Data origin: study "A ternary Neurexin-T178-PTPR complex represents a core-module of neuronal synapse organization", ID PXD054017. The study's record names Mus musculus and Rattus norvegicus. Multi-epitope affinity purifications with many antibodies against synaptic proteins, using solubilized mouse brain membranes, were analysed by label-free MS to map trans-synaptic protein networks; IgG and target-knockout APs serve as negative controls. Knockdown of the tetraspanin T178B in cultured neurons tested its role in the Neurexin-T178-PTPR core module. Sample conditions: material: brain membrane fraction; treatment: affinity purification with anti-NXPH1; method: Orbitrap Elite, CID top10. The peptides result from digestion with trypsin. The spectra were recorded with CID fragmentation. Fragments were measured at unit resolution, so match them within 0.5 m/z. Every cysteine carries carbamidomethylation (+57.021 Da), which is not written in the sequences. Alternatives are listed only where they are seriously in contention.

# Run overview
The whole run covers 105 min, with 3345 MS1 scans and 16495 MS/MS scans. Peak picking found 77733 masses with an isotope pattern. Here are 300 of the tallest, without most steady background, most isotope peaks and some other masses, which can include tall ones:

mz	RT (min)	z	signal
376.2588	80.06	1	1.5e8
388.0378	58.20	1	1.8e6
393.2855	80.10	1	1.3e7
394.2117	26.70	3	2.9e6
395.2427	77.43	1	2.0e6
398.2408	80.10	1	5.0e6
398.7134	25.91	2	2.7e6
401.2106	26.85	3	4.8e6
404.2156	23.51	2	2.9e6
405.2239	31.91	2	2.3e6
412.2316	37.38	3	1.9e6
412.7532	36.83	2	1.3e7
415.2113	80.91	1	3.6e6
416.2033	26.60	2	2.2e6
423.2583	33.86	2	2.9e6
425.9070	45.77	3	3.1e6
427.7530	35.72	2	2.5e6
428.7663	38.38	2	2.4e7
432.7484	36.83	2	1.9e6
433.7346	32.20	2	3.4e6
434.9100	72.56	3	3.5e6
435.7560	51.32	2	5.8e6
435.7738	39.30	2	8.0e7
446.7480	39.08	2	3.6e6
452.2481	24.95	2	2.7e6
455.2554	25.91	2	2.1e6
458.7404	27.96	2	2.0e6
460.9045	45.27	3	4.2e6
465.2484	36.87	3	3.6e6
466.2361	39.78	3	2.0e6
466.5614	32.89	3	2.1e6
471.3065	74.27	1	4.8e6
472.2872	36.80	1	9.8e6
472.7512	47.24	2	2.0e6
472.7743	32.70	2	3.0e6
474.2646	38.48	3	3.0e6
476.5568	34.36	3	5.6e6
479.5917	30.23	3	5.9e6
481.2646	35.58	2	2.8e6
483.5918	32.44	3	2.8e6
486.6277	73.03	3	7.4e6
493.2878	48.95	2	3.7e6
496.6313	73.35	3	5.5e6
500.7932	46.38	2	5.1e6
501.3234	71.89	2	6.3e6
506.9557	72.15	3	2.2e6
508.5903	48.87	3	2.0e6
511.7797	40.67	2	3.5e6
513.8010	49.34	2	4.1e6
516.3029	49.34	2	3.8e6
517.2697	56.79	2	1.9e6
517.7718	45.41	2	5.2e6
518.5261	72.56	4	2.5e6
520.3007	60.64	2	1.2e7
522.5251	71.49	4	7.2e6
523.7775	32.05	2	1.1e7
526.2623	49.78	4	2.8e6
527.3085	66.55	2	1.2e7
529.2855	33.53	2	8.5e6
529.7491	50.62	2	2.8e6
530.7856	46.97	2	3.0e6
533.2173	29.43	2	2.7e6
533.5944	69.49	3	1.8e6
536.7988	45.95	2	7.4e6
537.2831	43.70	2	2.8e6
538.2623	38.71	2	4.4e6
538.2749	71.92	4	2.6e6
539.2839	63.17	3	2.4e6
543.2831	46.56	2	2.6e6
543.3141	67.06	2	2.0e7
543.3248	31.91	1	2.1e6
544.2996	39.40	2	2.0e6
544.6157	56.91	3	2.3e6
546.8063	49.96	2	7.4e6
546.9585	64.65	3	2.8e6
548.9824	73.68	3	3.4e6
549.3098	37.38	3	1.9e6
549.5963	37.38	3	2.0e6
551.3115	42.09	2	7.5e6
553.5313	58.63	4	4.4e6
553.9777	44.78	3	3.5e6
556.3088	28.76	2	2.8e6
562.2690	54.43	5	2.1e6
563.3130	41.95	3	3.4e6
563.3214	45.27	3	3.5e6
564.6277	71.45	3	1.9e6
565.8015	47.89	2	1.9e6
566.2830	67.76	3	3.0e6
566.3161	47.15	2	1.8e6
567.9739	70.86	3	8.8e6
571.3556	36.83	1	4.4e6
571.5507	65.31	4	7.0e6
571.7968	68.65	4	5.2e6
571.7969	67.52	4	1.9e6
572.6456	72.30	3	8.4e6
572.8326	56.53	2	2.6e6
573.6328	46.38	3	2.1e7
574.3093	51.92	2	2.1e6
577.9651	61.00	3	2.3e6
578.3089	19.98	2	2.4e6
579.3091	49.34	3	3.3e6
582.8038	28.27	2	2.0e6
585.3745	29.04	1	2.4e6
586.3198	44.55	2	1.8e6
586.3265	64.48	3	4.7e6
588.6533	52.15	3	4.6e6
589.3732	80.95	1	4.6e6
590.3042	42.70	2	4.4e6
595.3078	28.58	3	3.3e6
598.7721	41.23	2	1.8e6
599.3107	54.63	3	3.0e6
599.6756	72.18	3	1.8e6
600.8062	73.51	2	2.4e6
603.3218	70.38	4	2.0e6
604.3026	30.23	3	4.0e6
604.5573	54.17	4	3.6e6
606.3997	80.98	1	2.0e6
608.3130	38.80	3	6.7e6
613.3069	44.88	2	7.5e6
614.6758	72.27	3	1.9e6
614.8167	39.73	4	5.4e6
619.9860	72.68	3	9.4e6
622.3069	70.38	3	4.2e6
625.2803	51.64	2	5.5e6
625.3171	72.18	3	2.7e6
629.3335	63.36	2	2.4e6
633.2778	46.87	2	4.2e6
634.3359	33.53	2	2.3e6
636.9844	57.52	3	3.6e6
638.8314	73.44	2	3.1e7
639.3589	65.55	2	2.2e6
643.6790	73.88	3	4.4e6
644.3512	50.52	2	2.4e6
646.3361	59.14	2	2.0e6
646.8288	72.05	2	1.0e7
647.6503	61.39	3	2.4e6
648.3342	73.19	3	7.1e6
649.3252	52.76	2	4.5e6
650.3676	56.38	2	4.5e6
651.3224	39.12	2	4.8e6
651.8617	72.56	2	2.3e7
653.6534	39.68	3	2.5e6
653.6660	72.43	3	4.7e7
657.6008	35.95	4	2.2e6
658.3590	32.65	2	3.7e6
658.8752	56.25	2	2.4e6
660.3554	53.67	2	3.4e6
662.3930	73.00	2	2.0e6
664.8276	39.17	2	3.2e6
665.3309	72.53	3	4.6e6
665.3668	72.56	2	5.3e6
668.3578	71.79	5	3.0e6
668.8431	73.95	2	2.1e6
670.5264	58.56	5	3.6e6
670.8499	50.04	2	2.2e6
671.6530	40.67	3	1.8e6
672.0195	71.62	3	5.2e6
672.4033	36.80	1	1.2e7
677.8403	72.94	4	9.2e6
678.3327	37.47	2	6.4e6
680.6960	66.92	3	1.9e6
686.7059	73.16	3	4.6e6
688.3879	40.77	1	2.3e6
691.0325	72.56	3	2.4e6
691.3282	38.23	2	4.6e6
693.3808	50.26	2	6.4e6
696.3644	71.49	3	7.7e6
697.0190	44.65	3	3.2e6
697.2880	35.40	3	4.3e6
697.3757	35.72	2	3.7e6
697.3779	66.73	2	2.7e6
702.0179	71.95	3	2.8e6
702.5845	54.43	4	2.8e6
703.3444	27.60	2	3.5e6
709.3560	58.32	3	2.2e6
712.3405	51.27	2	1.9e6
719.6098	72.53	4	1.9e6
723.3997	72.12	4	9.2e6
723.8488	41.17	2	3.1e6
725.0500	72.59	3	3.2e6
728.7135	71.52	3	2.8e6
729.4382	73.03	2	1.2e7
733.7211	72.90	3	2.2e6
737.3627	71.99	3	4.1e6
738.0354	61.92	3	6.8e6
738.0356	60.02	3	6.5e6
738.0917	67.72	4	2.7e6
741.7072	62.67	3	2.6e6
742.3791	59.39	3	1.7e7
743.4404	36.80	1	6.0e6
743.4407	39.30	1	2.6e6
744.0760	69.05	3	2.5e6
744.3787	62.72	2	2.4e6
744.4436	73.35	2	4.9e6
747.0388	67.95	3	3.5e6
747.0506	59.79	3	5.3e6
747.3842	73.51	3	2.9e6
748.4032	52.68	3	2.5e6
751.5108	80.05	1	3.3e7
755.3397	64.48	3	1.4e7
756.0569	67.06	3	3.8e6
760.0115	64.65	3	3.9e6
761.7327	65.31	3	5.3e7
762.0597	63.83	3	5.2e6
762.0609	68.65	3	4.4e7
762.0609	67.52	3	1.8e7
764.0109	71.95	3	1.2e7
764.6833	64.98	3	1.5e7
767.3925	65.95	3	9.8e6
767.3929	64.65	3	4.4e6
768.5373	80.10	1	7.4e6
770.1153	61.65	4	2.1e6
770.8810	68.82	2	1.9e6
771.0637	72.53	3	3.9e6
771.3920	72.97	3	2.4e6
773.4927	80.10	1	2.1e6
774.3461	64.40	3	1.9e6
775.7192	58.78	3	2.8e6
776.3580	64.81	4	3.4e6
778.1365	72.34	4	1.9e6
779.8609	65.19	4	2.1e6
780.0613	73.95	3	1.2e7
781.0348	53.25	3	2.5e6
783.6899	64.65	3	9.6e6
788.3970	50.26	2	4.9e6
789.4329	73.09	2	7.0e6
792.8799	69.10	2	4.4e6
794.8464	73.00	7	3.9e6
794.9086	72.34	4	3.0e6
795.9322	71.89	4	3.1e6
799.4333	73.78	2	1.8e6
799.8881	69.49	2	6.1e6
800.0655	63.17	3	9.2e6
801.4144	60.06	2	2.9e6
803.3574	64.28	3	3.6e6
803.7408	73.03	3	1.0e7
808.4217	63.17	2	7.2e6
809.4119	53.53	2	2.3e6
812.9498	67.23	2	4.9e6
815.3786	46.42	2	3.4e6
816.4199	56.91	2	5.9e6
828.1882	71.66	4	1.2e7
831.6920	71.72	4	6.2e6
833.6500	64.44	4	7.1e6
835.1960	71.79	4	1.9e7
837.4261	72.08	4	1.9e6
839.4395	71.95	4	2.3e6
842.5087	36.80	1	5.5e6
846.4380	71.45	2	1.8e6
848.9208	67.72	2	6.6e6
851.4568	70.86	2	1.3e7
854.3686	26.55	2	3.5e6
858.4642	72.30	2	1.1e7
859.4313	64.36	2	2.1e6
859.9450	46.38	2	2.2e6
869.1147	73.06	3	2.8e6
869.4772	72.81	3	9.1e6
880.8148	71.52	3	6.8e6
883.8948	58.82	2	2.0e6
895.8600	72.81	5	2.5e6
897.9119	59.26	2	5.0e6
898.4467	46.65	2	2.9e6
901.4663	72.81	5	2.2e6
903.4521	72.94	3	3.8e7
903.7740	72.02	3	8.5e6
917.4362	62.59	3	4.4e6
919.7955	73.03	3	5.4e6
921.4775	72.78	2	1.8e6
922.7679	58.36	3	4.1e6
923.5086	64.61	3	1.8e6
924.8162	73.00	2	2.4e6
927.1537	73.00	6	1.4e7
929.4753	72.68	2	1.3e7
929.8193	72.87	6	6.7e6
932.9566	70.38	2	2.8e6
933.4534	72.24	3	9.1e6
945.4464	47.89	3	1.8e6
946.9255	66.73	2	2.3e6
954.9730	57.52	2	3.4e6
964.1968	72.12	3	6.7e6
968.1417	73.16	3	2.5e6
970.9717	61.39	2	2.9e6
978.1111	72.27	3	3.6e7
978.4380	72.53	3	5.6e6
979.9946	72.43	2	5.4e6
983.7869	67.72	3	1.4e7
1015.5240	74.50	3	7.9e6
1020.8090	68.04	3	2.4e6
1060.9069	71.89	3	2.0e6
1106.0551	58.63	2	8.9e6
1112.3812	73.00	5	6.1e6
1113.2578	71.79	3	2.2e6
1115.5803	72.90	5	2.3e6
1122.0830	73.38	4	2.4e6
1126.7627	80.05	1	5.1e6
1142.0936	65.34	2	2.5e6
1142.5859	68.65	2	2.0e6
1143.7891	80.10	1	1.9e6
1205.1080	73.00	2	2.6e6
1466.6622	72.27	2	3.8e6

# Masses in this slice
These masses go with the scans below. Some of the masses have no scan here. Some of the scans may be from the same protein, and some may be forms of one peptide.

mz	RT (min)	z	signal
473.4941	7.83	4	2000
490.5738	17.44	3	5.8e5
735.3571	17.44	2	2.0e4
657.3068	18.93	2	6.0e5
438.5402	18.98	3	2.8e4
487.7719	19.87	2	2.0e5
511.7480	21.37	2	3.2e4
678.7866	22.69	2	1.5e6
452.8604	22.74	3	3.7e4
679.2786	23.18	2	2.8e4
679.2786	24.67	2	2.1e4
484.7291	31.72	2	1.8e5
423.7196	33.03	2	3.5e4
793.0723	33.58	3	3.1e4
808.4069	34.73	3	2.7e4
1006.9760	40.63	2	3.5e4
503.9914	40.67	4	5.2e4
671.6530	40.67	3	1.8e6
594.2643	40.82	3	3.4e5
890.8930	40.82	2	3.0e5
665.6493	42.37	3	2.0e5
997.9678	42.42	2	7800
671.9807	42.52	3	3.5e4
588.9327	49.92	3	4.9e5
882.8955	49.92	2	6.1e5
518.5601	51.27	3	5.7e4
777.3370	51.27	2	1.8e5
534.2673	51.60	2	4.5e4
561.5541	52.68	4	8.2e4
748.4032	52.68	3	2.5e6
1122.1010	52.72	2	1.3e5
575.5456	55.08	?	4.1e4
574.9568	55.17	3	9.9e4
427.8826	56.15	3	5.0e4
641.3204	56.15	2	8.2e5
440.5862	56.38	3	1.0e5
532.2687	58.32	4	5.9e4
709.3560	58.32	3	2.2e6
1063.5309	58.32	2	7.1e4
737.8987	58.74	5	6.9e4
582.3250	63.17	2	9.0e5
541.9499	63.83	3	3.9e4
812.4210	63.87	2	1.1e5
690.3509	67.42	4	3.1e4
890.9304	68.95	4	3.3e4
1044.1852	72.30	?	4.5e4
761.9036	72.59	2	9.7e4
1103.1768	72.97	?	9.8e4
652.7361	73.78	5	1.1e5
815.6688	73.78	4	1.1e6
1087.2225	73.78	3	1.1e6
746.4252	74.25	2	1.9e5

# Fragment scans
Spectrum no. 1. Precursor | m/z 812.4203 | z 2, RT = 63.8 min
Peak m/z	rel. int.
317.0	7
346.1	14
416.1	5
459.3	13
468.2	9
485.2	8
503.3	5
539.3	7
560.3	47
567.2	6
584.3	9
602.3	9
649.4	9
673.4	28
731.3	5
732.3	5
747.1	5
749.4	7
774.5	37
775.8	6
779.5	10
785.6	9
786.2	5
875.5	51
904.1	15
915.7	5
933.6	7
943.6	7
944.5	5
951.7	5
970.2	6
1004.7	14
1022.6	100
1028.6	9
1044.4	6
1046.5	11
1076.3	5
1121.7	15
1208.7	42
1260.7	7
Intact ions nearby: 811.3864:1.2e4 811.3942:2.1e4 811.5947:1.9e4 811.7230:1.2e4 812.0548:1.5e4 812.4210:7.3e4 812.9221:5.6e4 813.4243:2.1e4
Candidates, best first:
  SNDVSVFTTLTINGR [0.99]
Protein: Rap guanine nucleotide exchange factor 4 (Rapgef4, Q9EQZ6)
Explained peaks:
- y3, 346.1
- y4, 459.3
- y5, 560.3
- y6, 673.4
- y7, 774.5
- y8, 875.5
- y9, 1022.6
- y10, 1121.7
- y11, 1208.7
- b3, 317.0
- b4, 416.1
- b5, 503.3
- b6, 602.3
- b7, 749.4
- y9-H2O, 1004.7
- b5-H2O, 485.2
- b6-H2O, 584.3
- b7-H2O, 731.3
- b7-NH3, 732.3
- b9-H2O, 933.6
- b10-H2O, 1046.5
- b12-H2O, 1260.7

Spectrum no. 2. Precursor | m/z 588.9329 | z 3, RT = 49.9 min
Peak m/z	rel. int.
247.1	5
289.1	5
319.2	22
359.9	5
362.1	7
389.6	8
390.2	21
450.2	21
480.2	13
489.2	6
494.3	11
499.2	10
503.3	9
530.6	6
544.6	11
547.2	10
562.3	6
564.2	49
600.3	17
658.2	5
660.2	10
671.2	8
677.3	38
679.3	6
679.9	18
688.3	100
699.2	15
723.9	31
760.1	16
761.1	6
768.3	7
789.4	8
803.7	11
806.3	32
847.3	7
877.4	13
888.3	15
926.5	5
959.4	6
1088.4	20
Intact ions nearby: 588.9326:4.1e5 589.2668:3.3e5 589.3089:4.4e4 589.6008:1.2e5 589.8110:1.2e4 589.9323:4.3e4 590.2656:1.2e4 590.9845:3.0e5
Candidates, best first:
  ASACPLCQAELNMGSR [0.99]
Protein: Protein bassoon (Bsn, O88737)
Explained peaks:
- y3, 319.2
- y4, 450.2
- y5, 564.2
- y6, 677.3
- y7, 806.3
- y8, 877.4
- y9++, 503.3
- y12++, 688.3
- y13++, 768.3
- y14++, 803.7
- y15++, 847.3
- b4, 390.2
- b6, 600.3
- b7, 760.1
- b8, 888.3
- b9, 959.4
- b9++, 480.2
- b10, 1088.4
- b10++, 544.6
- b12++, 658.2
- b13++, 723.9
- y5-NH3, 547.2
- y7-NH3, 789.4
- y9-H2O++, 494.3
- y12-H2O++, 679.3
- a4, 362.1
- b7 iso1, 761.1

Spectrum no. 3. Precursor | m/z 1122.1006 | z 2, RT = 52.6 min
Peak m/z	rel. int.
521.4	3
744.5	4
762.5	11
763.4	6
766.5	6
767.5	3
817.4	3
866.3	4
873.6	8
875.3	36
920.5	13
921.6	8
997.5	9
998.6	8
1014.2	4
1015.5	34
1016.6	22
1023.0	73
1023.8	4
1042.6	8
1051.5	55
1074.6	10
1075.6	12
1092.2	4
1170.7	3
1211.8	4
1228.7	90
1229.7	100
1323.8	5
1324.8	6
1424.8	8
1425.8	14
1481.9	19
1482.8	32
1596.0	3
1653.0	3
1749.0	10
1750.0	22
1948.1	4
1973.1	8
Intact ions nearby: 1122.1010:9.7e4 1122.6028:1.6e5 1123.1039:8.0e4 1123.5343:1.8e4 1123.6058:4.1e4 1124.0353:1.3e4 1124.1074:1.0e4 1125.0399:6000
Candidates, best first:
  AAGPPTPGLGPVPGPGPGPGPGSVPR [0.90]
Protein: Protein bassoon (Bsn, O88737)
Explained peaks:
- y8, 766.5
- y10, 920.5
- y12, 1074.6
- y14, 1228.7
- y16, 1424.8
- y17, 1481.9
- y20, 1749.0
- y20++, 875.3
- y23++, 1023.0
- y24++, 1051.5
- b9, 762.5
- b12, 1015.5
- b16, 1323.8
- y14-NH3, 1211.8
- y19-H2O++, 817.4
- b9-H2O, 744.5
- b12-H2O, 997.5
- b9 iso1, 763.4
- y8 iso1, 767.5
- y10 iso1, 921.6
- b12 iso1, 1016.6

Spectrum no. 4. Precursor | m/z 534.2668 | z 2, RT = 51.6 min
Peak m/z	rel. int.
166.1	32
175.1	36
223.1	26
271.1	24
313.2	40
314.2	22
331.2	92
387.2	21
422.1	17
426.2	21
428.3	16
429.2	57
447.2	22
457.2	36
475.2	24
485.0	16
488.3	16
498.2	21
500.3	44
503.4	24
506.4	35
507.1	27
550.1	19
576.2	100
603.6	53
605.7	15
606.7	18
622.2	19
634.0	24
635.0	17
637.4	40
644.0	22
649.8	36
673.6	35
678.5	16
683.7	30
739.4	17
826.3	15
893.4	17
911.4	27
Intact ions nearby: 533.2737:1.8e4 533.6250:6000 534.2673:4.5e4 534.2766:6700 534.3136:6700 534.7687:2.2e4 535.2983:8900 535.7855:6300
Candidates, best first: no reliable match

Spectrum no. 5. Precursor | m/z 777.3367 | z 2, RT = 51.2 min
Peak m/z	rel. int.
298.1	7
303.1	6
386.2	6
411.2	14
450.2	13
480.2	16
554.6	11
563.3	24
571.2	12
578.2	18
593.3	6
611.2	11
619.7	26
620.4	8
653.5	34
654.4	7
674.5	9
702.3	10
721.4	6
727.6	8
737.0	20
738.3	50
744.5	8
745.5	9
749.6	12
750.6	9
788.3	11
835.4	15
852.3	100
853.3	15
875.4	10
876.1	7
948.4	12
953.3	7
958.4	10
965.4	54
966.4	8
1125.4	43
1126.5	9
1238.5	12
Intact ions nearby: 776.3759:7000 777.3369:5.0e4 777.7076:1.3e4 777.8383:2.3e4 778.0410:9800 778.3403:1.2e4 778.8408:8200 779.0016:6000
Candidates, best first:
  EWLCLNCQM(ox)QR [0.99]
Protein: Protein bassoon (Bsn, O88737) (or a close relative)
Explained peaks:
- y2, 303.1
- y3, 450.2
- y4, 578.2
- y5, 738.3
- y6, 852.3
- y7, 965.4
- y8, 1125.4
- y8++, 563.3
- y9, 1238.5
- y9++, 619.7
- b5, 702.3
- y5-NH3, 721.4
- y6-NH3, 835.4
- b2-H2O, 298.1
- b3-H2O, 411.2
- b4-H2O, 571.2
- b7-H2O, 958.4
- a6, 788.3
- y7-NH3 or a7, 948.4
- y6 iso1, 853.3
- y7 iso1, 966.4
- y8 iso1, 1126.5

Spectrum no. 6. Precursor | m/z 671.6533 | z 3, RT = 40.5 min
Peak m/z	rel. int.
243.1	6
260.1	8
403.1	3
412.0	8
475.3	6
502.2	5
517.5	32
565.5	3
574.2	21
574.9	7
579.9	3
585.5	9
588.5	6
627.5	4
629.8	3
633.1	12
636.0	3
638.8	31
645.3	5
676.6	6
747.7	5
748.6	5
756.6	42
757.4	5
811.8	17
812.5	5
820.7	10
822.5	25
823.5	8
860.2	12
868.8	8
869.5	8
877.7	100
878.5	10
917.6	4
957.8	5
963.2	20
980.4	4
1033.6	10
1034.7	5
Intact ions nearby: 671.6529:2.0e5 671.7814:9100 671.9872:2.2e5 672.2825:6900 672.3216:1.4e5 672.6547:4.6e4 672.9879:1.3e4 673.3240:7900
Candidates, best first:
  VCNQCGFNPNPHLTQVK [0.99]
Protein: Protein bassoon (Bsn, O88737)
Explained peaks:
- y4, 475.3
- y5, 588.5
- y7, 822.5
- y7++, 412.0
- y9, 1033.6
- y9++, 517.5
- y10++, 574.2
- y12++, 676.6
- y13++, 756.6
- y15++, 877.7
- y15+++, 585.5
- y16++, 957.8
- b2, 260.1
- b4, 502.2
- b8, 980.4
- y10-H2O++, 565.5
- y16+++ or y11-H2O++, 638.8
- y14++ or b14++, 820.7
- y7 iso1, 823.5
- y9 iso1, 1034.7

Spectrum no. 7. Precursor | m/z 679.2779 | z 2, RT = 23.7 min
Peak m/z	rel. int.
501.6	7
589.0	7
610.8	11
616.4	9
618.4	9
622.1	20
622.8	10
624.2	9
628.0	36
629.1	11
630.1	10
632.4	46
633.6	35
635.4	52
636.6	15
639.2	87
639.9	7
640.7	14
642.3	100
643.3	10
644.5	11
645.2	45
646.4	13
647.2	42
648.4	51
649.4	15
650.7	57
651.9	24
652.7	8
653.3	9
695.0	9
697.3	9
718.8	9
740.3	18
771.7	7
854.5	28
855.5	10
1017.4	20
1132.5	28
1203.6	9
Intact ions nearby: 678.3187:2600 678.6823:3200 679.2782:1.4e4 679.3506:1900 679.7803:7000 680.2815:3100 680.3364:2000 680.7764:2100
Candidates, best first:
  GPAN(deam)YNTCTACK [0.98]
Protein: Protein bassoon (Bsn, O88737)
Explained peaks:
- y5, 639.2
- y6, 740.3
- y7, 854.5
- y8, 1017.4
- y9, 1132.5
- y10, 1203.6
- y11++, 650.7
- b6, 618.4
- y7 iso1, 855.5

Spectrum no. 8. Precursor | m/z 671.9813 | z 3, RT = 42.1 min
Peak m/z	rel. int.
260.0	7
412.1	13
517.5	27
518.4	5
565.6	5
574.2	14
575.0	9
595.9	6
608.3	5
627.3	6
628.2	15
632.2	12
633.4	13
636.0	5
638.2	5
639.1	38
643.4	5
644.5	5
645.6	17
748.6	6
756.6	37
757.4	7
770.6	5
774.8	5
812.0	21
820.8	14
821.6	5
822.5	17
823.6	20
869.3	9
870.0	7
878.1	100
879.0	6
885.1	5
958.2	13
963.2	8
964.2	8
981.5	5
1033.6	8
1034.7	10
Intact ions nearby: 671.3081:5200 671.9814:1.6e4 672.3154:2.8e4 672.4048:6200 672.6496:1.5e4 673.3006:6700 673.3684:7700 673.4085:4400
Candidates, best first:
  VCN(deam)QCGFNPNPHLTQVK [0.40]
  VCNQ(deam)CGFNPNPHLTQVK [0.25]
  VCNQCGFN(deam)PNPHLTQVK [0.25]
  VCNQCGFNPN(deam)PHLTQVK [0.05]
The site of the modification is ambiguous.
Protein: Protein bassoon (Bsn, O88737)
Explained peaks for the leading candidate:
- y7, 822.5
- y7++, 412.1
- y9, 1033.6
- y9++, 517.5
- y10++, 574.2
- y13++, 756.6
- y15++, 878.1
- y16++, 958.2
- b2, 260.0
- b8, 981.5
- b11++, 645.6
- b13++, 770.6
- b15++, 885.1
- y16+++ or y11-H2O++, 639.1
- y14++ or b14++, 820.8

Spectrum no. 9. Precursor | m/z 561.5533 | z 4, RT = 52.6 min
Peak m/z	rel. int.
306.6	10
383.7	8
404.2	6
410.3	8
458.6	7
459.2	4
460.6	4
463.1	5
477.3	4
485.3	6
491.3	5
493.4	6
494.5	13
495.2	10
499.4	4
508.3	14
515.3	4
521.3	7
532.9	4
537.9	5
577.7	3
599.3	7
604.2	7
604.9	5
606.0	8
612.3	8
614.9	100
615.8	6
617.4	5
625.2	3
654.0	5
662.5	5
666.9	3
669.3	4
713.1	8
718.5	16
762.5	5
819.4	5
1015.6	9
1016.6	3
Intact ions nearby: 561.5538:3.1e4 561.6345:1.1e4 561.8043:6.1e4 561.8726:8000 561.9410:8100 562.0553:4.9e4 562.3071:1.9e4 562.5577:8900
Candidates, best first:
  AAGPPTPGLGPVPGPGPGPGPGSVPR [0.90]
Protein: Protein bassoon (Bsn, O88737)
Explained peaks:
- y5, 515.3
- y6, 612.3
- y6++, 306.6
- y7, 669.3
- y8++, 383.7
- y12++, 537.9
- y14++, 614.9
- y16++, 713.1
- b6, 495.2
- b9, 762.5
- b10, 819.4
- b10++, 410.3
- b12, 1015.6
- b12++, 508.3
- b16++, 662.5
- b6-H2O, 477.3
- b12 iso1, 1016.6

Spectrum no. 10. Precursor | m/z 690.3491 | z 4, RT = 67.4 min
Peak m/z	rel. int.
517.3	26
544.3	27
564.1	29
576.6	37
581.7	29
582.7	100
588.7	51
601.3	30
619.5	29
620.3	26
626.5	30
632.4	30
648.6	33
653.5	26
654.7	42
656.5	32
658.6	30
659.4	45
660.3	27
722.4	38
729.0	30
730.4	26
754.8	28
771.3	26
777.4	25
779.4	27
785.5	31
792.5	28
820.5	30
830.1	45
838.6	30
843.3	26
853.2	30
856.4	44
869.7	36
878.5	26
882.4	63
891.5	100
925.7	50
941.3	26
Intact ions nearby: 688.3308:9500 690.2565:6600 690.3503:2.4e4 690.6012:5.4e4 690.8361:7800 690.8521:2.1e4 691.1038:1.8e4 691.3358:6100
Candidates, best first:
  GSTPTSPYSVPQIAPLPSSTLCPICK [0.60]
Protein: Protein bassoon (Bsn, O88737), if the peptide is right
Explained peaks:
- y4, 517.3
- y13++, 722.4
- y15++, 843.3
- y17++, 941.3
- b9, 878.5
- b13++, 658.6
- b17-H2O++, 838.6
- b19-H2O++, 925.7
- y7 or y16++, 891.5

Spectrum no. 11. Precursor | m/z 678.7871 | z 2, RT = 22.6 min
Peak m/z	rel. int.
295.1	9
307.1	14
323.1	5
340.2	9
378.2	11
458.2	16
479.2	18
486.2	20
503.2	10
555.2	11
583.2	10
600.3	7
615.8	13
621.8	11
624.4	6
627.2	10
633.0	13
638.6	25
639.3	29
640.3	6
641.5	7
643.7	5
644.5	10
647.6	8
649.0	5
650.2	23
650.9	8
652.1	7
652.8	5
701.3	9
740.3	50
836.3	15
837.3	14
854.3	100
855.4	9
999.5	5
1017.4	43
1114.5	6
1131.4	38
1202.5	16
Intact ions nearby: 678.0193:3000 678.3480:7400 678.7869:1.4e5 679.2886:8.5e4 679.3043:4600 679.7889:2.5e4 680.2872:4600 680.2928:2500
Compared with scan 7, this peptide measures about 0.98 Da lighter. Shared peaks include scan 7's y5, y6, y7, y8 and y11++.
Candidates, best first:
  GPANYNTCTACK [0.99]
Protein: Protein bassoon (Bsn, O88737)
Explained peaks:
- y2, 307.1
- y3, 378.2
- y4, 479.2
- y5, 639.3
- y6, 740.3
- y7, 854.3
- y8, 1017.4
- y9, 1131.4
- y10, 1202.5
- y11++, 650.2
- b4, 340.2
- b5, 503.2
- y7-H2O, 836.3
- y8-H2O, 999.5
- y9-NH3, 1114.5
- y11-H2O++, 641.5
- b4-NH3, 323.1
- b5-NH3, 486.2
- b6-NH3, 600.3
- b7-NH3, 701.3
- y5 iso1, 640.3
- y7 iso1, 855.4

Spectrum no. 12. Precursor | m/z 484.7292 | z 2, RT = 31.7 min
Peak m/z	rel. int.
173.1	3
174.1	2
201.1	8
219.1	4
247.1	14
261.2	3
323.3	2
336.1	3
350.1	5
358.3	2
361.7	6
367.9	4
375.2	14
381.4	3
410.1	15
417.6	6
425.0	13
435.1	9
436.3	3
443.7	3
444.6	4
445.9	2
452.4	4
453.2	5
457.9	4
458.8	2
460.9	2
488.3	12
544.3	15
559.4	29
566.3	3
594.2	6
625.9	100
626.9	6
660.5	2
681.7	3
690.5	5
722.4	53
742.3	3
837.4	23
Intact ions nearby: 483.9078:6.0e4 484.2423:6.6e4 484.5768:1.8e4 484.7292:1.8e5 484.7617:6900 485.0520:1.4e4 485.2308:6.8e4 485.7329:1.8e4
Candidates, best first:
  MDYALNNK [0.99]
Protein: Rap guanine nucleotide exchange factor 4 (Rapgef4, Q9EQZ6)
Explained peaks:
- y2, 261.2
- y3, 375.2
- y4, 488.3
- y5, 559.4
- y6, 722.4
- y6++, 361.7
- y7, 837.4
- b2, 247.1
- b3, 410.1
- b5, 594.2
- y3-NH3, 358.3
- a2, 219.1
- a4, 453.2

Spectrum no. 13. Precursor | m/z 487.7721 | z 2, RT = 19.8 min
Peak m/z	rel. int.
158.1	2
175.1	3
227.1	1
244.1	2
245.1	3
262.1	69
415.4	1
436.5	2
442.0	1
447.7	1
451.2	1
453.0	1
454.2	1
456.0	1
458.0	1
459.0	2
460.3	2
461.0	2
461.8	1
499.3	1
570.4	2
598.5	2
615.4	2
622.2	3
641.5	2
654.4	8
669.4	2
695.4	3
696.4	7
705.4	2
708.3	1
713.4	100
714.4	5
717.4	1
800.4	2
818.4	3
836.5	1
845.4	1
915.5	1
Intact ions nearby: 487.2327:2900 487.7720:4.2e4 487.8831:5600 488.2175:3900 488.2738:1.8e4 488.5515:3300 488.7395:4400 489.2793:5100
Candidates, best first:
  RTLQVDSR [0.99]
Protein: Protein bassoon (Bsn, O88737)
Explained peaks:
- y1, 175.1
- y2, 262.1
- y7, 818.4
- b4, 499.3
- b5, 598.5
- b6, 713.4
- y2-H2O, 244.1
- y2-NH3, 245.1
- b6-H2O, 695.4
- b6-NH3, 696.4
- b6 iso1, 714.4

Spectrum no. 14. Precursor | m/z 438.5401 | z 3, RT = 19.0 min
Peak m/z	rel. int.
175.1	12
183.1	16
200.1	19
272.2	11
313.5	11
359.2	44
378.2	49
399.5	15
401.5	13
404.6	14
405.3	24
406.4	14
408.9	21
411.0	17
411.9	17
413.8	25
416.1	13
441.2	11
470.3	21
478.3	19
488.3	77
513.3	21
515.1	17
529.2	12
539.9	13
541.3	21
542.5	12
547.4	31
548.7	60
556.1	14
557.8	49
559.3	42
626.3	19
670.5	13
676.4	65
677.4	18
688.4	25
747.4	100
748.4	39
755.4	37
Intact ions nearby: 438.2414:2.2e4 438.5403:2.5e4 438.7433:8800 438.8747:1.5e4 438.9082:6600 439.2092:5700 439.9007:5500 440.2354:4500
Candidates, best first:
  AQGPSGQEAESPR [0.99]
Protein: Protein bassoon (Bsn, O88737)
Explained peaks:
- y1, 175.1
- y2, 272.2
- y3, 359.2
- y4, 488.3
- y5, 559.3
- y6, 688.4
- y7++, 408.9
- y10++, 529.2
- y11++, 557.8
- b2, 200.1
- b5, 441.2
- b7, 626.3
- b8, 755.4
- b8++, 378.2
- b9++, 413.8
- b10++, 478.3
- y5-H2O, 541.3
- b2-NH3, 183.1

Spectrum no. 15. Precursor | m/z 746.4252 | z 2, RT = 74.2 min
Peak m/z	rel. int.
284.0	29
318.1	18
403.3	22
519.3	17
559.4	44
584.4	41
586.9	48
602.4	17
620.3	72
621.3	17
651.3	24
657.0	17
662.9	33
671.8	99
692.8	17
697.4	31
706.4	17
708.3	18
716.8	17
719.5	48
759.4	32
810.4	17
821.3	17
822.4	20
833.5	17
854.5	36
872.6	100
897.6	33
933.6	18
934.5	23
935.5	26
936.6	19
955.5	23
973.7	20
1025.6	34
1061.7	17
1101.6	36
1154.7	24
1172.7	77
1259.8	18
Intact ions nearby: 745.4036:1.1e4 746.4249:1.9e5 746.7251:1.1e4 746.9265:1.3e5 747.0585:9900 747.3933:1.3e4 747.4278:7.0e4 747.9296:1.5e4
Candidates, best first:
  LFGLGASLLTQASTL [0.99]
Protein: Protein bassoon (Bsn, O88737)
Explained peaks:
- y5, 519.3
- y6, 620.3
- y9, 933.6
- y11, 1061.7
- b3, 318.1
- b6, 559.4
- b8, 759.4
- b9, 872.6
- b10, 973.7
- b11, 1101.6
- b12, 1172.7
- b13, 1259.8
- y6-H2O, 602.4
- b9-H2O, 854.5
- b10-H2O, 955.5
- b12-H2O, 1154.7
- a4, 403.3
- y6 iso1, 621.3

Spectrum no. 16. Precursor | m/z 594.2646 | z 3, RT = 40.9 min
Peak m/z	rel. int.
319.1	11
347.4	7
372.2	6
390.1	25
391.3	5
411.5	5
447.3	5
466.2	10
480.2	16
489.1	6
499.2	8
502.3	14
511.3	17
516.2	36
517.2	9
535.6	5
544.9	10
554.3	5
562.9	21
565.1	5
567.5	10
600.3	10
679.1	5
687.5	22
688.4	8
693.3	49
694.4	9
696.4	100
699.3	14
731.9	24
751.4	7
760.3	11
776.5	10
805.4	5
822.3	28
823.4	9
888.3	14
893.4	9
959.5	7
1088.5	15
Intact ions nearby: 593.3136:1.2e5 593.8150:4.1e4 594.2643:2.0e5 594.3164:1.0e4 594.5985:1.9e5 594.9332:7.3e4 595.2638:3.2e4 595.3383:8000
Against scan 2, this peptide measures about 16.00 Da heavier. Recurring here: that scan's b6, b7, b8, b9, b9++, b10, b10++ and y3. Shifted by that mass, divided by the ion's charge: scan 2's b13++ to 731.9, y4 to 466.2, y6 to 693.3, y7 to 822.3, y8 to 893.4.
Candidates, best first:
  ASACPLCQAELNM(ox)GSR [0.99]
Protein: Protein bassoon (Bsn, O88737)
Explained peaks:
- y3, 319.1
- y4, 466.2
- y6, 693.3
- y6++, 347.4
- y7, 822.3
- y8, 893.4
- y8++, 447.3
- y9++, 511.3
- y12++, 696.4
- y13++, 776.5
- b4, 390.1
- b6, 600.3
- b7, 760.3
- b8, 888.3
- b9, 959.5
- b9++, 480.2
- b10, 1088.5
- b10++, 544.9
- b13++, 731.9
- y7-NH3, 805.4
- y9-H2O++, 502.3
- y12-H2O++, 687.5
- b4-H2O, 372.2
- b10-H2O++, 535.6
- b14-H2O++, 751.4
- b4 iso1, 391.3
- y6 iso1, 694.4
- y7 iso1, 823.4

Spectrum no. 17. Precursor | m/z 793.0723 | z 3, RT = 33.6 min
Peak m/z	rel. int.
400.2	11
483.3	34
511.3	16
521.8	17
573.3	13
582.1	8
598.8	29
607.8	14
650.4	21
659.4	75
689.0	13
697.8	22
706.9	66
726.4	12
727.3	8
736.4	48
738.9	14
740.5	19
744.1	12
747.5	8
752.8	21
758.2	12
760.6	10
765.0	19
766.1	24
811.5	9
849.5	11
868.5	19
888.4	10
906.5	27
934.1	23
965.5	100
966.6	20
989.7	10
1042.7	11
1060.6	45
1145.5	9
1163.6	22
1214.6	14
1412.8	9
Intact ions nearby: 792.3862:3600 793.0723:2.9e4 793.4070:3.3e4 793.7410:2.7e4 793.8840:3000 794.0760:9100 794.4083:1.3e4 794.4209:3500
Candidates, best first:
  EAGPRPPGSGPGPGPTPGAKTE(-h2o)PGAR [0.20]
  EAGPRPPGSGPGPGPTPGAKT(-h2o)EPGAR [0.20]
The site of the modification is ambiguous.
Protein: Protein bassoon (Bsn, O88737), if the peptide is right
Explained peaks for the leading candidate:
- y4, 400.2
- y7, 740.5
- y8, 811.5
- y9, 868.5
- y10, 965.5
- y12, 1163.6
- y12++, 582.1
- y14++, 659.4
- y16++, 736.4
- y17++, 765.0
- y24+++, 726.4
- b9, 849.5
- b10, 906.5
- b14, 1214.6
- b14++, 607.8
- b16, 1412.8
- b16++, 706.9
- b22++, 989.7
- y12-H2O, 1145.5
- y14-H2O++, 650.4
- b10-H2O, 888.4
- b14-H2O++, 598.8
- y10++ or a5, 483.3
- y5 or b5, 511.3
- y21++ or b21++, 934.1
- b12 or y23++, 1060.6
- y10 iso1, 966.6

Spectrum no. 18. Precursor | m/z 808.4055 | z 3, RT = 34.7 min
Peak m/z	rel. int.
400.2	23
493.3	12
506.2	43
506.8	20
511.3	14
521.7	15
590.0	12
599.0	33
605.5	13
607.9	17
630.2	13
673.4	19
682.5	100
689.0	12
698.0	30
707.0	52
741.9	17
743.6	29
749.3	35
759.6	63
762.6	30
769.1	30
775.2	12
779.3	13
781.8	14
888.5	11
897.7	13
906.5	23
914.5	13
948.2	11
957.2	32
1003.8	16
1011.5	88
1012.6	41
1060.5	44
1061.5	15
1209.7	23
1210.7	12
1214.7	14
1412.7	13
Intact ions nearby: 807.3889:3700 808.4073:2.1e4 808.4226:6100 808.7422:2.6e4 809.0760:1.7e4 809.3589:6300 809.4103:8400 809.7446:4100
Candidates, best first:
  EAGPRPPGSGPGPGPTPGAK(fo)TEPGAR [0.35]
Protein: Protein bassoon (Bsn, O88737), if the peptide is right
Explained peaks:
- y4, 400.2
- y6, 630.2
- y9, 914.5
- y10, 1011.5
- y12, 1209.7
- y12++, 605.5
- y14++, 682.5
- y16++, 759.6
- y21++, 957.2
- y24+++, 741.9
- b5, 511.3
- b8, 762.6
- b10, 906.5
- b12, 1060.5
- b14, 1214.7
- b14++, 607.9
- b16, 1412.7
- b16++, 707.0
- b20++, 897.7
- y14-H2O++, 673.4
- b5-H2O, 493.3
- b16-H2O++, 698.0
- b20+++ or b14-H2O++, 599.0
- b10-H2O or b20-H2O++, 888.5
- b21++ or y21-H2O++, 948.2
- b22-H2O++ or b11, 1003.8
- b12 iso1, 1061.5
- y12 iso1, 1210.7

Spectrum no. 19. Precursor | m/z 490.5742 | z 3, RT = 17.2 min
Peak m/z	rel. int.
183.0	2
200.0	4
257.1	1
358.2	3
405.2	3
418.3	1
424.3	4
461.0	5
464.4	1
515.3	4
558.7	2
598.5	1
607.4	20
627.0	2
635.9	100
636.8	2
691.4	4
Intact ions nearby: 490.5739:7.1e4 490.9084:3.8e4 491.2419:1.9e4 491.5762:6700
Relative to scan 14, this peptide measures about 156.10 Da heavier. Recurring here: that scan's b2. Shifted by that mass, divided by the ion's charge: scan 14's y10++ to 607.4 (y11++ here), y11++ to 635.9 (y12++ here).
Candidates, best first:
  AQGPSGQEAESPRR [0.90]
Protein: Protein bassoon (Bsn, O88737)
Explained peaks:
- y6++, 358.2
- y11++, 607.4
- y12++, 635.9
- b2, 200.0
- b3, 257.1
- b2-NH3, 183.0

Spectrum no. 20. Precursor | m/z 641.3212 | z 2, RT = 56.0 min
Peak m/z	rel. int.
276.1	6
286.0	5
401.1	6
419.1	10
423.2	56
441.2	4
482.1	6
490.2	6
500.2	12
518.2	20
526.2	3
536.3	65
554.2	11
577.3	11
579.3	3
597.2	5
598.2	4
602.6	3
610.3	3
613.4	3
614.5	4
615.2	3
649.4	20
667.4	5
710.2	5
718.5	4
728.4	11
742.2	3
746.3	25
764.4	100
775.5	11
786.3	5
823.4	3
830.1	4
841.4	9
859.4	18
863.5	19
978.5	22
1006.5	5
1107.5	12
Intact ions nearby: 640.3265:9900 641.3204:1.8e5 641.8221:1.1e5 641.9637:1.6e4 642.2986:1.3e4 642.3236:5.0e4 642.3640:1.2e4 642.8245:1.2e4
Candidates, best first:
  SSEDVDIIFTR [0.99]
Protein: Rap guanine nucleotide exchange factor 4 (Rapgef4, Q9EQZ6)
Explained peaks:
- y3, 423.2
- y4, 536.3
- y5, 649.4
- y6, 764.4
- y7, 863.5
- y8, 978.5
- y9++, 554.2
- b4, 419.1
- b5, 518.2
- b7, 746.3
- b8, 859.4
- b9, 1006.5
- b3-H2O, 286.0
- b4-H2O, 401.1
- b5-H2O, 500.2
- b6-H2O, 615.2
- b7-H2O, 728.4
- b8-H2O, 841.4
- y9 or b10, 1107.5

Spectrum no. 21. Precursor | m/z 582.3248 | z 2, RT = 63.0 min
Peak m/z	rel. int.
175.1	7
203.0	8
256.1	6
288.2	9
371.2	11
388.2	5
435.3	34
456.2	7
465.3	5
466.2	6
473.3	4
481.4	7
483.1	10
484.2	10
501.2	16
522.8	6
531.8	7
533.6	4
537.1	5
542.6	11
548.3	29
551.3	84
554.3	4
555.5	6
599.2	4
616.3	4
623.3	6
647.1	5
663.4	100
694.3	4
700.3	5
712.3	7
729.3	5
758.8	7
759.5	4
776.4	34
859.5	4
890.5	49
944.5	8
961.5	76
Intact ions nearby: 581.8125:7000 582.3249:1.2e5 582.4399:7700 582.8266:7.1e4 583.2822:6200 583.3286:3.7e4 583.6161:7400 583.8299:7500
Candidates, best first:
  TTANLDLFLR [0.99]
Protein: Rap guanine nucleotide exchange factor 4 (Rapgef4, Q9EQZ6)
Explained peaks:
- y2, 288.2
- y3, 435.3
- y4, 548.3
- y5, 663.4
- y6, 776.4
- y7, 890.5
- y8, 961.5
- y8++, 481.4
- y9++, 531.8
- b2, 203.0
- b4, 388.2
- b5, 501.2
- b6, 616.3
- b7, 729.3
- y6-NH3, 759.5
- y8-NH3, 944.5
- y9-H2O++, 522.8
- b3-H2O, 256.1
- b4-NH3, 371.2
- b5-H2O, 483.1
- b6-NH3, 599.2
- b7-NH3, 712.3
- b8-NH3, 859.5

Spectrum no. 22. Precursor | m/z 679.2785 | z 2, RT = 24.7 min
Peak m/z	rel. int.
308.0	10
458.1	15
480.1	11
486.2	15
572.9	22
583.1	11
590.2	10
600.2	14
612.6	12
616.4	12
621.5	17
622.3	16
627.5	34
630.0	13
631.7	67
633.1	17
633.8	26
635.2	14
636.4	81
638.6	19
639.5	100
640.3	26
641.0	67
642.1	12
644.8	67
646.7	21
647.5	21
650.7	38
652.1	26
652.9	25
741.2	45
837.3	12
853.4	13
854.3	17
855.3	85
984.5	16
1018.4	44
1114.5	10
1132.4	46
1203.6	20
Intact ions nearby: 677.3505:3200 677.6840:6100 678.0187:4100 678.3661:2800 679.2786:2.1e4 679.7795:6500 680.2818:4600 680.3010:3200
Candidates, best first: unassigned

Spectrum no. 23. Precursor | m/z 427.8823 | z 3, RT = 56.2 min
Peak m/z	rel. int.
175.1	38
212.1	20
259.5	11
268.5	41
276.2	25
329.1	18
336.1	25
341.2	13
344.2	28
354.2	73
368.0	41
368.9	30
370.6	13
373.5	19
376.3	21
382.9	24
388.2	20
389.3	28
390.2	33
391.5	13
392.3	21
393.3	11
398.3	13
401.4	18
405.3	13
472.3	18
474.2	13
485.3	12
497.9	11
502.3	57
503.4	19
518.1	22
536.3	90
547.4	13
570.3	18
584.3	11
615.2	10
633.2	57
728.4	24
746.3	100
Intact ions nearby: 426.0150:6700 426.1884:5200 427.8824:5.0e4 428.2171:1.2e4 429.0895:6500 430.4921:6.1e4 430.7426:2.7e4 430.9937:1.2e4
Same neutral mass as scan 20, at another charge and at about the same time. Recurring here: scan 20's b5, b7 and y4.
Candidates, best first:
  SSEDVDIIFTR [0.99]
Protein: Rap guanine nucleotide exchange factor 4 (Rapgef4, Q9EQZ6)
Explained peaks:
- y1, 175.1
- y2, 276.2
- y4, 536.3
- y6++, 382.9
- b5, 518.1
- b5++, 259.5
- b6, 633.2
- b7, 746.3
- b6-H2O, 615.2

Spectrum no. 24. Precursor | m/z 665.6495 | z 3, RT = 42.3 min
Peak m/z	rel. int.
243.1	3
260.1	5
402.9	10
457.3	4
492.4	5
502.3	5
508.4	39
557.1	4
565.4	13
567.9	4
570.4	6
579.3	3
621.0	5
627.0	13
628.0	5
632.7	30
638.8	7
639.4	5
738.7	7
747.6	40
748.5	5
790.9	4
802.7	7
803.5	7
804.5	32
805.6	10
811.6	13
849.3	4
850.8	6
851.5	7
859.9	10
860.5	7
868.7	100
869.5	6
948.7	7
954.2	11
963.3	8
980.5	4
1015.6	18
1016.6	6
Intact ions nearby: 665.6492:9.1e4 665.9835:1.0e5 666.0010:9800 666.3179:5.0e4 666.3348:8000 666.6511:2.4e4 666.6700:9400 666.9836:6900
Relative to scan 6, this peptide measures about 18.01 Da lighter. Recurring here: scan 6's b2, b4 and b8. Moved by the same mass, divided by the ion's charge: scan 6's y4 to 457.3, y5 to 570.4, y7 to 804.5, y7++ to 402.9, y9 to 1015.6.
Candidates, best first:
  VCNQCGFNPNPHLT(-h2o)QVK [0.85]
Protein: Protein bassoon (Bsn, O88737)
Explained peaks:
- y4, 457.3
- y5, 570.4
- y7, 804.5
- y7++, 402.9
- y9, 1015.6
- y9++, 508.4
- y10++, 565.4
- y11++, 638.8
- y13++, 747.6
- y15++, 868.7
- y16++, 948.7
- y16+++, 632.7
- b2, 260.1
- b4, 502.3
- b8, 980.5
- b7-NH3, 849.3
- b8-NH3, 963.3
- y16-H2O+++ or y16-NH3+++, 627.0
- y14++ or b14++, 811.6
- y15-NH3++ or y15-H2O++, 859.9
- y7 iso1, 805.6
- y9 iso1, 1016.6

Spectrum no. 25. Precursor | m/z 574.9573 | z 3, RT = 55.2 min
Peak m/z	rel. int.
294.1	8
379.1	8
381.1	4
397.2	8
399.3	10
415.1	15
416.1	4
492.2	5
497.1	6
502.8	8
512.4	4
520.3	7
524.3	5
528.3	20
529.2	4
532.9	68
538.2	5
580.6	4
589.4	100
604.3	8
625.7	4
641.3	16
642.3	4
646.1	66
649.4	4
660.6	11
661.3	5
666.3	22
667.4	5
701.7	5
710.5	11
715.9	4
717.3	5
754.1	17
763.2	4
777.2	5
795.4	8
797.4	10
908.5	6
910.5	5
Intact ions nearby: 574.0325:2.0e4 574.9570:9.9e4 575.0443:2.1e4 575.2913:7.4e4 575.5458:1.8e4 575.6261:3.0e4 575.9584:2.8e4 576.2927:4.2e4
Candidates, best first:
  ESSELLRIEQEDFK [0.99]
Protein: Rap guanine nucleotide exchange factor 4 (Rapgef4, Q9EQZ6)
Explained peaks:
- y2, 294.1
- y4, 538.2
- y5, 666.3
- y6, 795.4
- y7, 908.5
- y8++, 532.9
- y9++, 589.4
- y10++, 646.1
- y11++, 710.5
- y12++, 754.1
- b4-H2O, 415.1
- b5-H2O, 528.3
- b6-H2O, 641.3
- b7-H2O++, 399.3
- b8-H2O, 910.5
- y13++ or b7-H2O, 797.4
- b4-H2O iso1, 416.1
- b6-H2O iso1, 642.3
- y5 iso1, 667.4

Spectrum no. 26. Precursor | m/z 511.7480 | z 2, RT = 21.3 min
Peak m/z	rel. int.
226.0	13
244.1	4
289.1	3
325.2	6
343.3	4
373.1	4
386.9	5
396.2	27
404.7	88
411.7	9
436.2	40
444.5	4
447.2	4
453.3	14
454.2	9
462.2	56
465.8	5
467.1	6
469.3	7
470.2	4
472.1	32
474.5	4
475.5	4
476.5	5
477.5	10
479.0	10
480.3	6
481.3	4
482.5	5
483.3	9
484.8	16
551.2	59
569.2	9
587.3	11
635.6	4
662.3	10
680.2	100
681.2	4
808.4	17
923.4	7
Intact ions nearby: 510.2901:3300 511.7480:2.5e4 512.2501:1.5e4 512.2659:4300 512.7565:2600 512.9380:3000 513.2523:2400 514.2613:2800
Candidates, best first:
  VDKEDFNR [0.99]
Protein: Rap guanine nucleotide exchange factor 4 (Rapgef4, Q9EQZ6)
Explained peaks:
- y2, 289.1
- y3, 436.2
- y4, 551.2
- y5, 680.2
- y6, 808.4
- y6++, 404.7
- y7, 923.4
- y7++, 462.2
- b3, 343.3
- b4, 472.1
- b5, 587.3
- y5-H2O, 662.3
- y7-H2O++, 453.3
- b3-H2O, 325.2
- b5-H2O, 569.2
- y5 iso1, 681.2

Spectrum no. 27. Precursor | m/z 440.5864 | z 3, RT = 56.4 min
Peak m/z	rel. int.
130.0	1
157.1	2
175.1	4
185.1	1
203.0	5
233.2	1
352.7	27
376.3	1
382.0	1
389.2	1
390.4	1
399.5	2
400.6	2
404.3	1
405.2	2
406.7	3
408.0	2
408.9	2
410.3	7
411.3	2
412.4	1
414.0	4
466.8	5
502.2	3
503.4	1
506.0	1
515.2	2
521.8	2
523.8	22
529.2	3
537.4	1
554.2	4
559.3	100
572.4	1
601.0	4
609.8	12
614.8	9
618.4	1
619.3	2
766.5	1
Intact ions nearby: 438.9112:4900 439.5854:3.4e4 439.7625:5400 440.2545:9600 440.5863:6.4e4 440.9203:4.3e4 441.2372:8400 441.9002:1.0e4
Against scan 21, this peptide measures about 156.10 Da heavier. The peaks in common include scan 21's b2. Shifted by that mass, divided by the ion's charge: that scan's y8++ to 559.3 (y9++ here), y9++ to 609.8 (y10++ here).
Candidates, best first:
  TTANLDLFLRR [0.99]
Protein: Rap guanine nucleotide exchange factor 4 (Rapgef4, Q9EQZ6)
Explained peaks:
- y5++, 352.7
- y6++, 410.3
- y7++, 466.8
- y8++, 523.8
- y9++, 559.3
- y10++, 609.8
- b2, 203.0
- y10-H2O++, 601.0

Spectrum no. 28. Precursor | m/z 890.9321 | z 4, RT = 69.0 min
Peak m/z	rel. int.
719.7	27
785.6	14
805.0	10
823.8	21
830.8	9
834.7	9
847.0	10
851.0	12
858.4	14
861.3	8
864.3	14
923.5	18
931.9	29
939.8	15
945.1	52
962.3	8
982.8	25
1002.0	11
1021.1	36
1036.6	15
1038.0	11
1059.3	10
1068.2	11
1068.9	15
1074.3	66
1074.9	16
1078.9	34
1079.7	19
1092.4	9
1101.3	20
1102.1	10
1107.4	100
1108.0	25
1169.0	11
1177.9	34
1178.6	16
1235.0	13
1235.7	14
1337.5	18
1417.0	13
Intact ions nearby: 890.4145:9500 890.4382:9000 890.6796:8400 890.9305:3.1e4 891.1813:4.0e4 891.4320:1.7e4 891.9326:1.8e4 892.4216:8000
Candidates, best first:
  LQVCNLCGFNPTPHLVEKTEWLCLNCQTK selected as M+1 [0.85]
Protein: Protein bassoon (Bsn, O88737)
Explained peaks:
- y7, 923.5
- y8, 1036.6
- y17++, 1078.9
- y17+++, 719.7
- y19++, 1177.9
- y19+++, 785.6
- y20++, 1235.0
- y23++, 1417.0
- y23+++, 945.1
- y24+++, 982.8
- y26+++, 1074.3
- y27+++, 1107.4
- b9, 1092.4
- a10, 1178.6

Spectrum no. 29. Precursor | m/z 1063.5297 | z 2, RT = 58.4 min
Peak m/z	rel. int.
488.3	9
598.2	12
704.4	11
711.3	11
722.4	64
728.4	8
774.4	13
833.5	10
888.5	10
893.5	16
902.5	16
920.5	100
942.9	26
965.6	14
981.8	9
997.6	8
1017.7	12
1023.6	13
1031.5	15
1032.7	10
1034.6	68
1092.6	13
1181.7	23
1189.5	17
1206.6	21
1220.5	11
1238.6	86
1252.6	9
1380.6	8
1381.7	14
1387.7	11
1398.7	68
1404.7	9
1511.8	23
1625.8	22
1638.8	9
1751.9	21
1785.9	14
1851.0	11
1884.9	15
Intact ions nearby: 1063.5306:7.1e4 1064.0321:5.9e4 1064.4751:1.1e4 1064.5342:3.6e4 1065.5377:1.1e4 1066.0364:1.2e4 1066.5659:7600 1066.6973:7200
Candidates, best first:
  LQVCNLCGFNPTPHLVEK [0.99]
Protein: Protein bassoon (Bsn, O88737)
Explained peaks:
- y4, 488.3
- y6, 722.4
- y8, 920.5
- y9, 1034.6
- y10, 1181.7
- y11, 1238.6
- y12, 1398.7
- y13, 1511.8
- y14, 1625.8
- y15, 1785.9
- y15++, 893.5
- y16, 1884.9
- y16++, 942.9
- b6, 728.4
- b7, 888.5
- b9, 1092.6
- b10, 1206.6
- b12, 1404.7
- b14, 1638.8
- b15, 1751.9
- b16, 1851.0
- y6-H2O, 704.4
- y8-H2O, 902.5
- y12-H2O, 1380.6
- y12-NH3, 1381.7
- b5-NH3, 598.2
- b6-NH3, 711.3
- b10-NH3, 1189.5
- b12-NH3, 1387.7

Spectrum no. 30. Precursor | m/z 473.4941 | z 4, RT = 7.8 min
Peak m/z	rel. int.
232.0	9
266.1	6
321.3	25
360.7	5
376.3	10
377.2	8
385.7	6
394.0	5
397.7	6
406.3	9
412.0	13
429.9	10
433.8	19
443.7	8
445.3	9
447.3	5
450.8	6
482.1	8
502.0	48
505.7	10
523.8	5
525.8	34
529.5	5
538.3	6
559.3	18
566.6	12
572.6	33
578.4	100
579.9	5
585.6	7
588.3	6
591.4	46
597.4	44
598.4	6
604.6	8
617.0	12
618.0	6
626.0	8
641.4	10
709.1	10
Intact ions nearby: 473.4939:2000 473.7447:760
Candidates, best first:
  TGGTASPKHGRAEHQAASK [0.99]
Protein: Protein bassoon (Bsn, O88737)
Explained peaks:
- y4, 376.3
- y6, 641.4
- y6++, 321.3
- y7++, 385.7
- y13++, 709.1
- y14+++, 502.0
- y17+++, 578.4
- y18+++, 597.4
- b13++, 626.0
- b13-H2O++, 617.0
- b11++ or y15+++, 525.8
- b7 or y17-H2O+++, 572.6

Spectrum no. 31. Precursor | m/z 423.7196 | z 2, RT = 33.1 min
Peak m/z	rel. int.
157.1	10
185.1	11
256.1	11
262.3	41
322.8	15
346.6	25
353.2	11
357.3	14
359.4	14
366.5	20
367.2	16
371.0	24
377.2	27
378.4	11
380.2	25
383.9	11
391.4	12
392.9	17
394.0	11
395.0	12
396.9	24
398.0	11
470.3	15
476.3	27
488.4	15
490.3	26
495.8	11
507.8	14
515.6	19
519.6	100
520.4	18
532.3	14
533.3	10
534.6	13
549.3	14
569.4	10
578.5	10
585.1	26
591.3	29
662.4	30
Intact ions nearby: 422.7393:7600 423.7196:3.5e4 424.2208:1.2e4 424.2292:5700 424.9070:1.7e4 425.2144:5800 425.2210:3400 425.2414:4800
Compared with scan 13, the neutral mass is about 128.11 Da lighter. Recurring here: that scan's y2. Moved by the same mass: scan 13's b5 to 470.3 (b4 here), b6 to 585.1 (b5 here).
Candidates, best first:
  (fo)-TLQVDSR [0.90]
Protein: Protein bassoon (Bsn, O88737)
Explained peaks:
- y2, 262.3
- y3, 377.2
- y4, 476.3
- b4, 470.3
- b5, 585.1
- y1-H2O, 157.1
- b3-H2O, 353.2

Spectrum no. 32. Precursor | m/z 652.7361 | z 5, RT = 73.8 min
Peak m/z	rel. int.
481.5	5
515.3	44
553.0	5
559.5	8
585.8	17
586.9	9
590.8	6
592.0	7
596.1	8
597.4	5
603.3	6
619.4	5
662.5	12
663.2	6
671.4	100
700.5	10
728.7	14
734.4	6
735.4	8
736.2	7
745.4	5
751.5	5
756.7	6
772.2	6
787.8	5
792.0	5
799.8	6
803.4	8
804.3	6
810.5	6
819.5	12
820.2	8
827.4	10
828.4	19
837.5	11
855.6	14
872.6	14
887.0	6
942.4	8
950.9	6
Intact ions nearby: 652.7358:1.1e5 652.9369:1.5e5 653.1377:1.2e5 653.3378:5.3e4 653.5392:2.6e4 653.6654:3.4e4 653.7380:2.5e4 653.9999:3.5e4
Candidates, best first:
  LFGLGASLLTQASTLMSVQPEADTQGQPSPSK [0.90]
Protein: Protein bassoon (Bsn, O88737)
Explained peaks:
- y5, 515.3
- y7, 700.5
- y8, 828.4
- y13++, 671.4
- b6, 559.5
- b9, 872.6
- y8-H2O, 810.5
- y16-H2O++, 819.5
- b17-H2O++, 837.5

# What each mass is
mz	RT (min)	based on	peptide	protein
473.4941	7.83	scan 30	TGGTASPKHGRAEHQAASK	Bsn
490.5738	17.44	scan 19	AQGPSGQEAESPRR	Bsn
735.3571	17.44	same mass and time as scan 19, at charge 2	AQGPSGQEAESPRR	Bsn
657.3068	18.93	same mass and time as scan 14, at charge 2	AQGPSGQEAESPR	Bsn
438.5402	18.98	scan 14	AQGPSGQEAESPR	Bsn
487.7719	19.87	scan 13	RTLQVDSR	Bsn
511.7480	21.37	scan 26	VDKEDFNR	Rapgef4
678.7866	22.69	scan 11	GPANYNTCTACK	Bsn
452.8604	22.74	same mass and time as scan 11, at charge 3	GPANYNTCTACK	Bsn
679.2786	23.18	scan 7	GPAN(deam)YNTCTACK	Bsn
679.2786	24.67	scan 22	unlabelled	-
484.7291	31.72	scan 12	MDYALNNK	Rapgef4
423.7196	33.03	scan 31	(fo)-TLQVDSR	Bsn
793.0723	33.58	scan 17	EAGPRPPGSGPGPGPTPGAKTE(-h2o)PGAR (only a guess)	Bsn, if the peptide is right
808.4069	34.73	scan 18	EAGPRPPGSGPGPGPTPGAK(fo)TEPGAR (only a guess)	Bsn, if the peptide is right
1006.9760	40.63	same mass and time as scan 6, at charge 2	VCNQCGFNPNPHLTQVK	Bsn
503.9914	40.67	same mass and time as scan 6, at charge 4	VCNQCGFNPNPHLTQVK	Bsn
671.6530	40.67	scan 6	VCNQCGFNPNPHLTQVK	Bsn
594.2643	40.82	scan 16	ASACPLCQAELNM(ox)GSR	Bsn
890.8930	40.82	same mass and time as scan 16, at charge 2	ASACPLCQAELNM(ox)GSR	Bsn
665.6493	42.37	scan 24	VCNQCGFNPNPHLT(-h2o)QVK	Bsn
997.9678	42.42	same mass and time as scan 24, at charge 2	VCNQCGFNPNPHLT(-h2o)QVK	Bsn
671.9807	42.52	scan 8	VCN(deam)QCGFNPNPHLTQVK (site uncertain)	Bsn
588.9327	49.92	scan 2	ASACPLCQAELNMGSR	Bsn
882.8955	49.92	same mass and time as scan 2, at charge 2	ASACPLCQAELNMGSR	Bsn
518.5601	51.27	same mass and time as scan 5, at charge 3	EWLCLNCQM(ox)QR	Bsn (or a close relative)
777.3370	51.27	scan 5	EWLCLNCQM(ox)QR	Bsn (or a close relative)
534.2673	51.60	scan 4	unlabelled	-
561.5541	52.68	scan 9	AAGPPTPGLGPVPGPGPGPGPGSVPR	Bsn
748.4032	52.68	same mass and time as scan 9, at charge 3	AAGPPTPGLGPVPGPGPGPGPGSVPR	Bsn
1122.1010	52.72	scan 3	AAGPPTPGLGPVPGPGPGPGPGSVPR	Bsn
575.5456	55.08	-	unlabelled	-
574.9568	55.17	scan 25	ESSELLRIEQEDFK	Rapgef4
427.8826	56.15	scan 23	SSEDVDIIFTR	Rapgef4
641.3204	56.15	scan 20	SSEDVDIIFTR	Rapgef4
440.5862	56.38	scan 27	TTANLDLFLRR	Rapgef4
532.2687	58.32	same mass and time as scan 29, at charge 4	LQVCNLCGFNPTPHLVEK	Bsn
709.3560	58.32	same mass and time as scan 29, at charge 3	LQVCNLCGFNPTPHLVEK	Bsn
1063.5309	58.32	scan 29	LQVCNLCGFNPTPHLVEK	Bsn
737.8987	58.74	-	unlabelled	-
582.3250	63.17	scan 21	TTANLDLFLR	Rapgef4
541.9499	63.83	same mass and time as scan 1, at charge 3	SNDVSVFTTLTINGR	Rapgef4
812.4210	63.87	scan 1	SNDVSVFTTLTINGR	Rapgef4
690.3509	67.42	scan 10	GSTPTSPYSVPQIAPLPSSTLCPICK (uncertain)	Bsn, if the peptide is right
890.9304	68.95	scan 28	LQVCNLCGFNPTPHLVEKTEWLCLNCQTK selected as M+1	Bsn
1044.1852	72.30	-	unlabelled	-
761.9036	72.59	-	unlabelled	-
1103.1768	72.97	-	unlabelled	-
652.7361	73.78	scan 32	LFGLGASLLTQASTLMSVQPEADTQGQPSPSK	Bsn
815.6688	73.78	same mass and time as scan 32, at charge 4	LFGLGASLLTQASTLMSVQPEADTQGQPSPSK	Bsn
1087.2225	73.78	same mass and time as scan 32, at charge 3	LFGLGASLLTQASTLMSVQPEADTQGQPSPSK	Bsn
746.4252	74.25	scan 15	LFGLGASLLTQASTL	Bsn

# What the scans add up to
- Scans 1, 12, 20, 21, 23, 25, 26 and 27: 7 peptides of Rap guanine nucleotide exchange factor 4 (Rapgef4, Q9EQZ6). These scans cover residues 27-37, 131-144, 448-455, 567-574, 725-739 and 809-819 of its 1011 residues.
- Scans 2, 3, 5, 6, 7, 8, 9, 11, 13, 14, 15, 16, 19, 24, 28, 29, 30, 31 and 32: 14 peptides of Protein bassoon (Bsn, O88737). These scans cover residues 50-75, 111-131, 194-221, 348-379, 430-448 and 461-517 of its 3942 residues. 1 of the peptides could also come from a close relative. Scans 10, 17 and 18 may belong here too.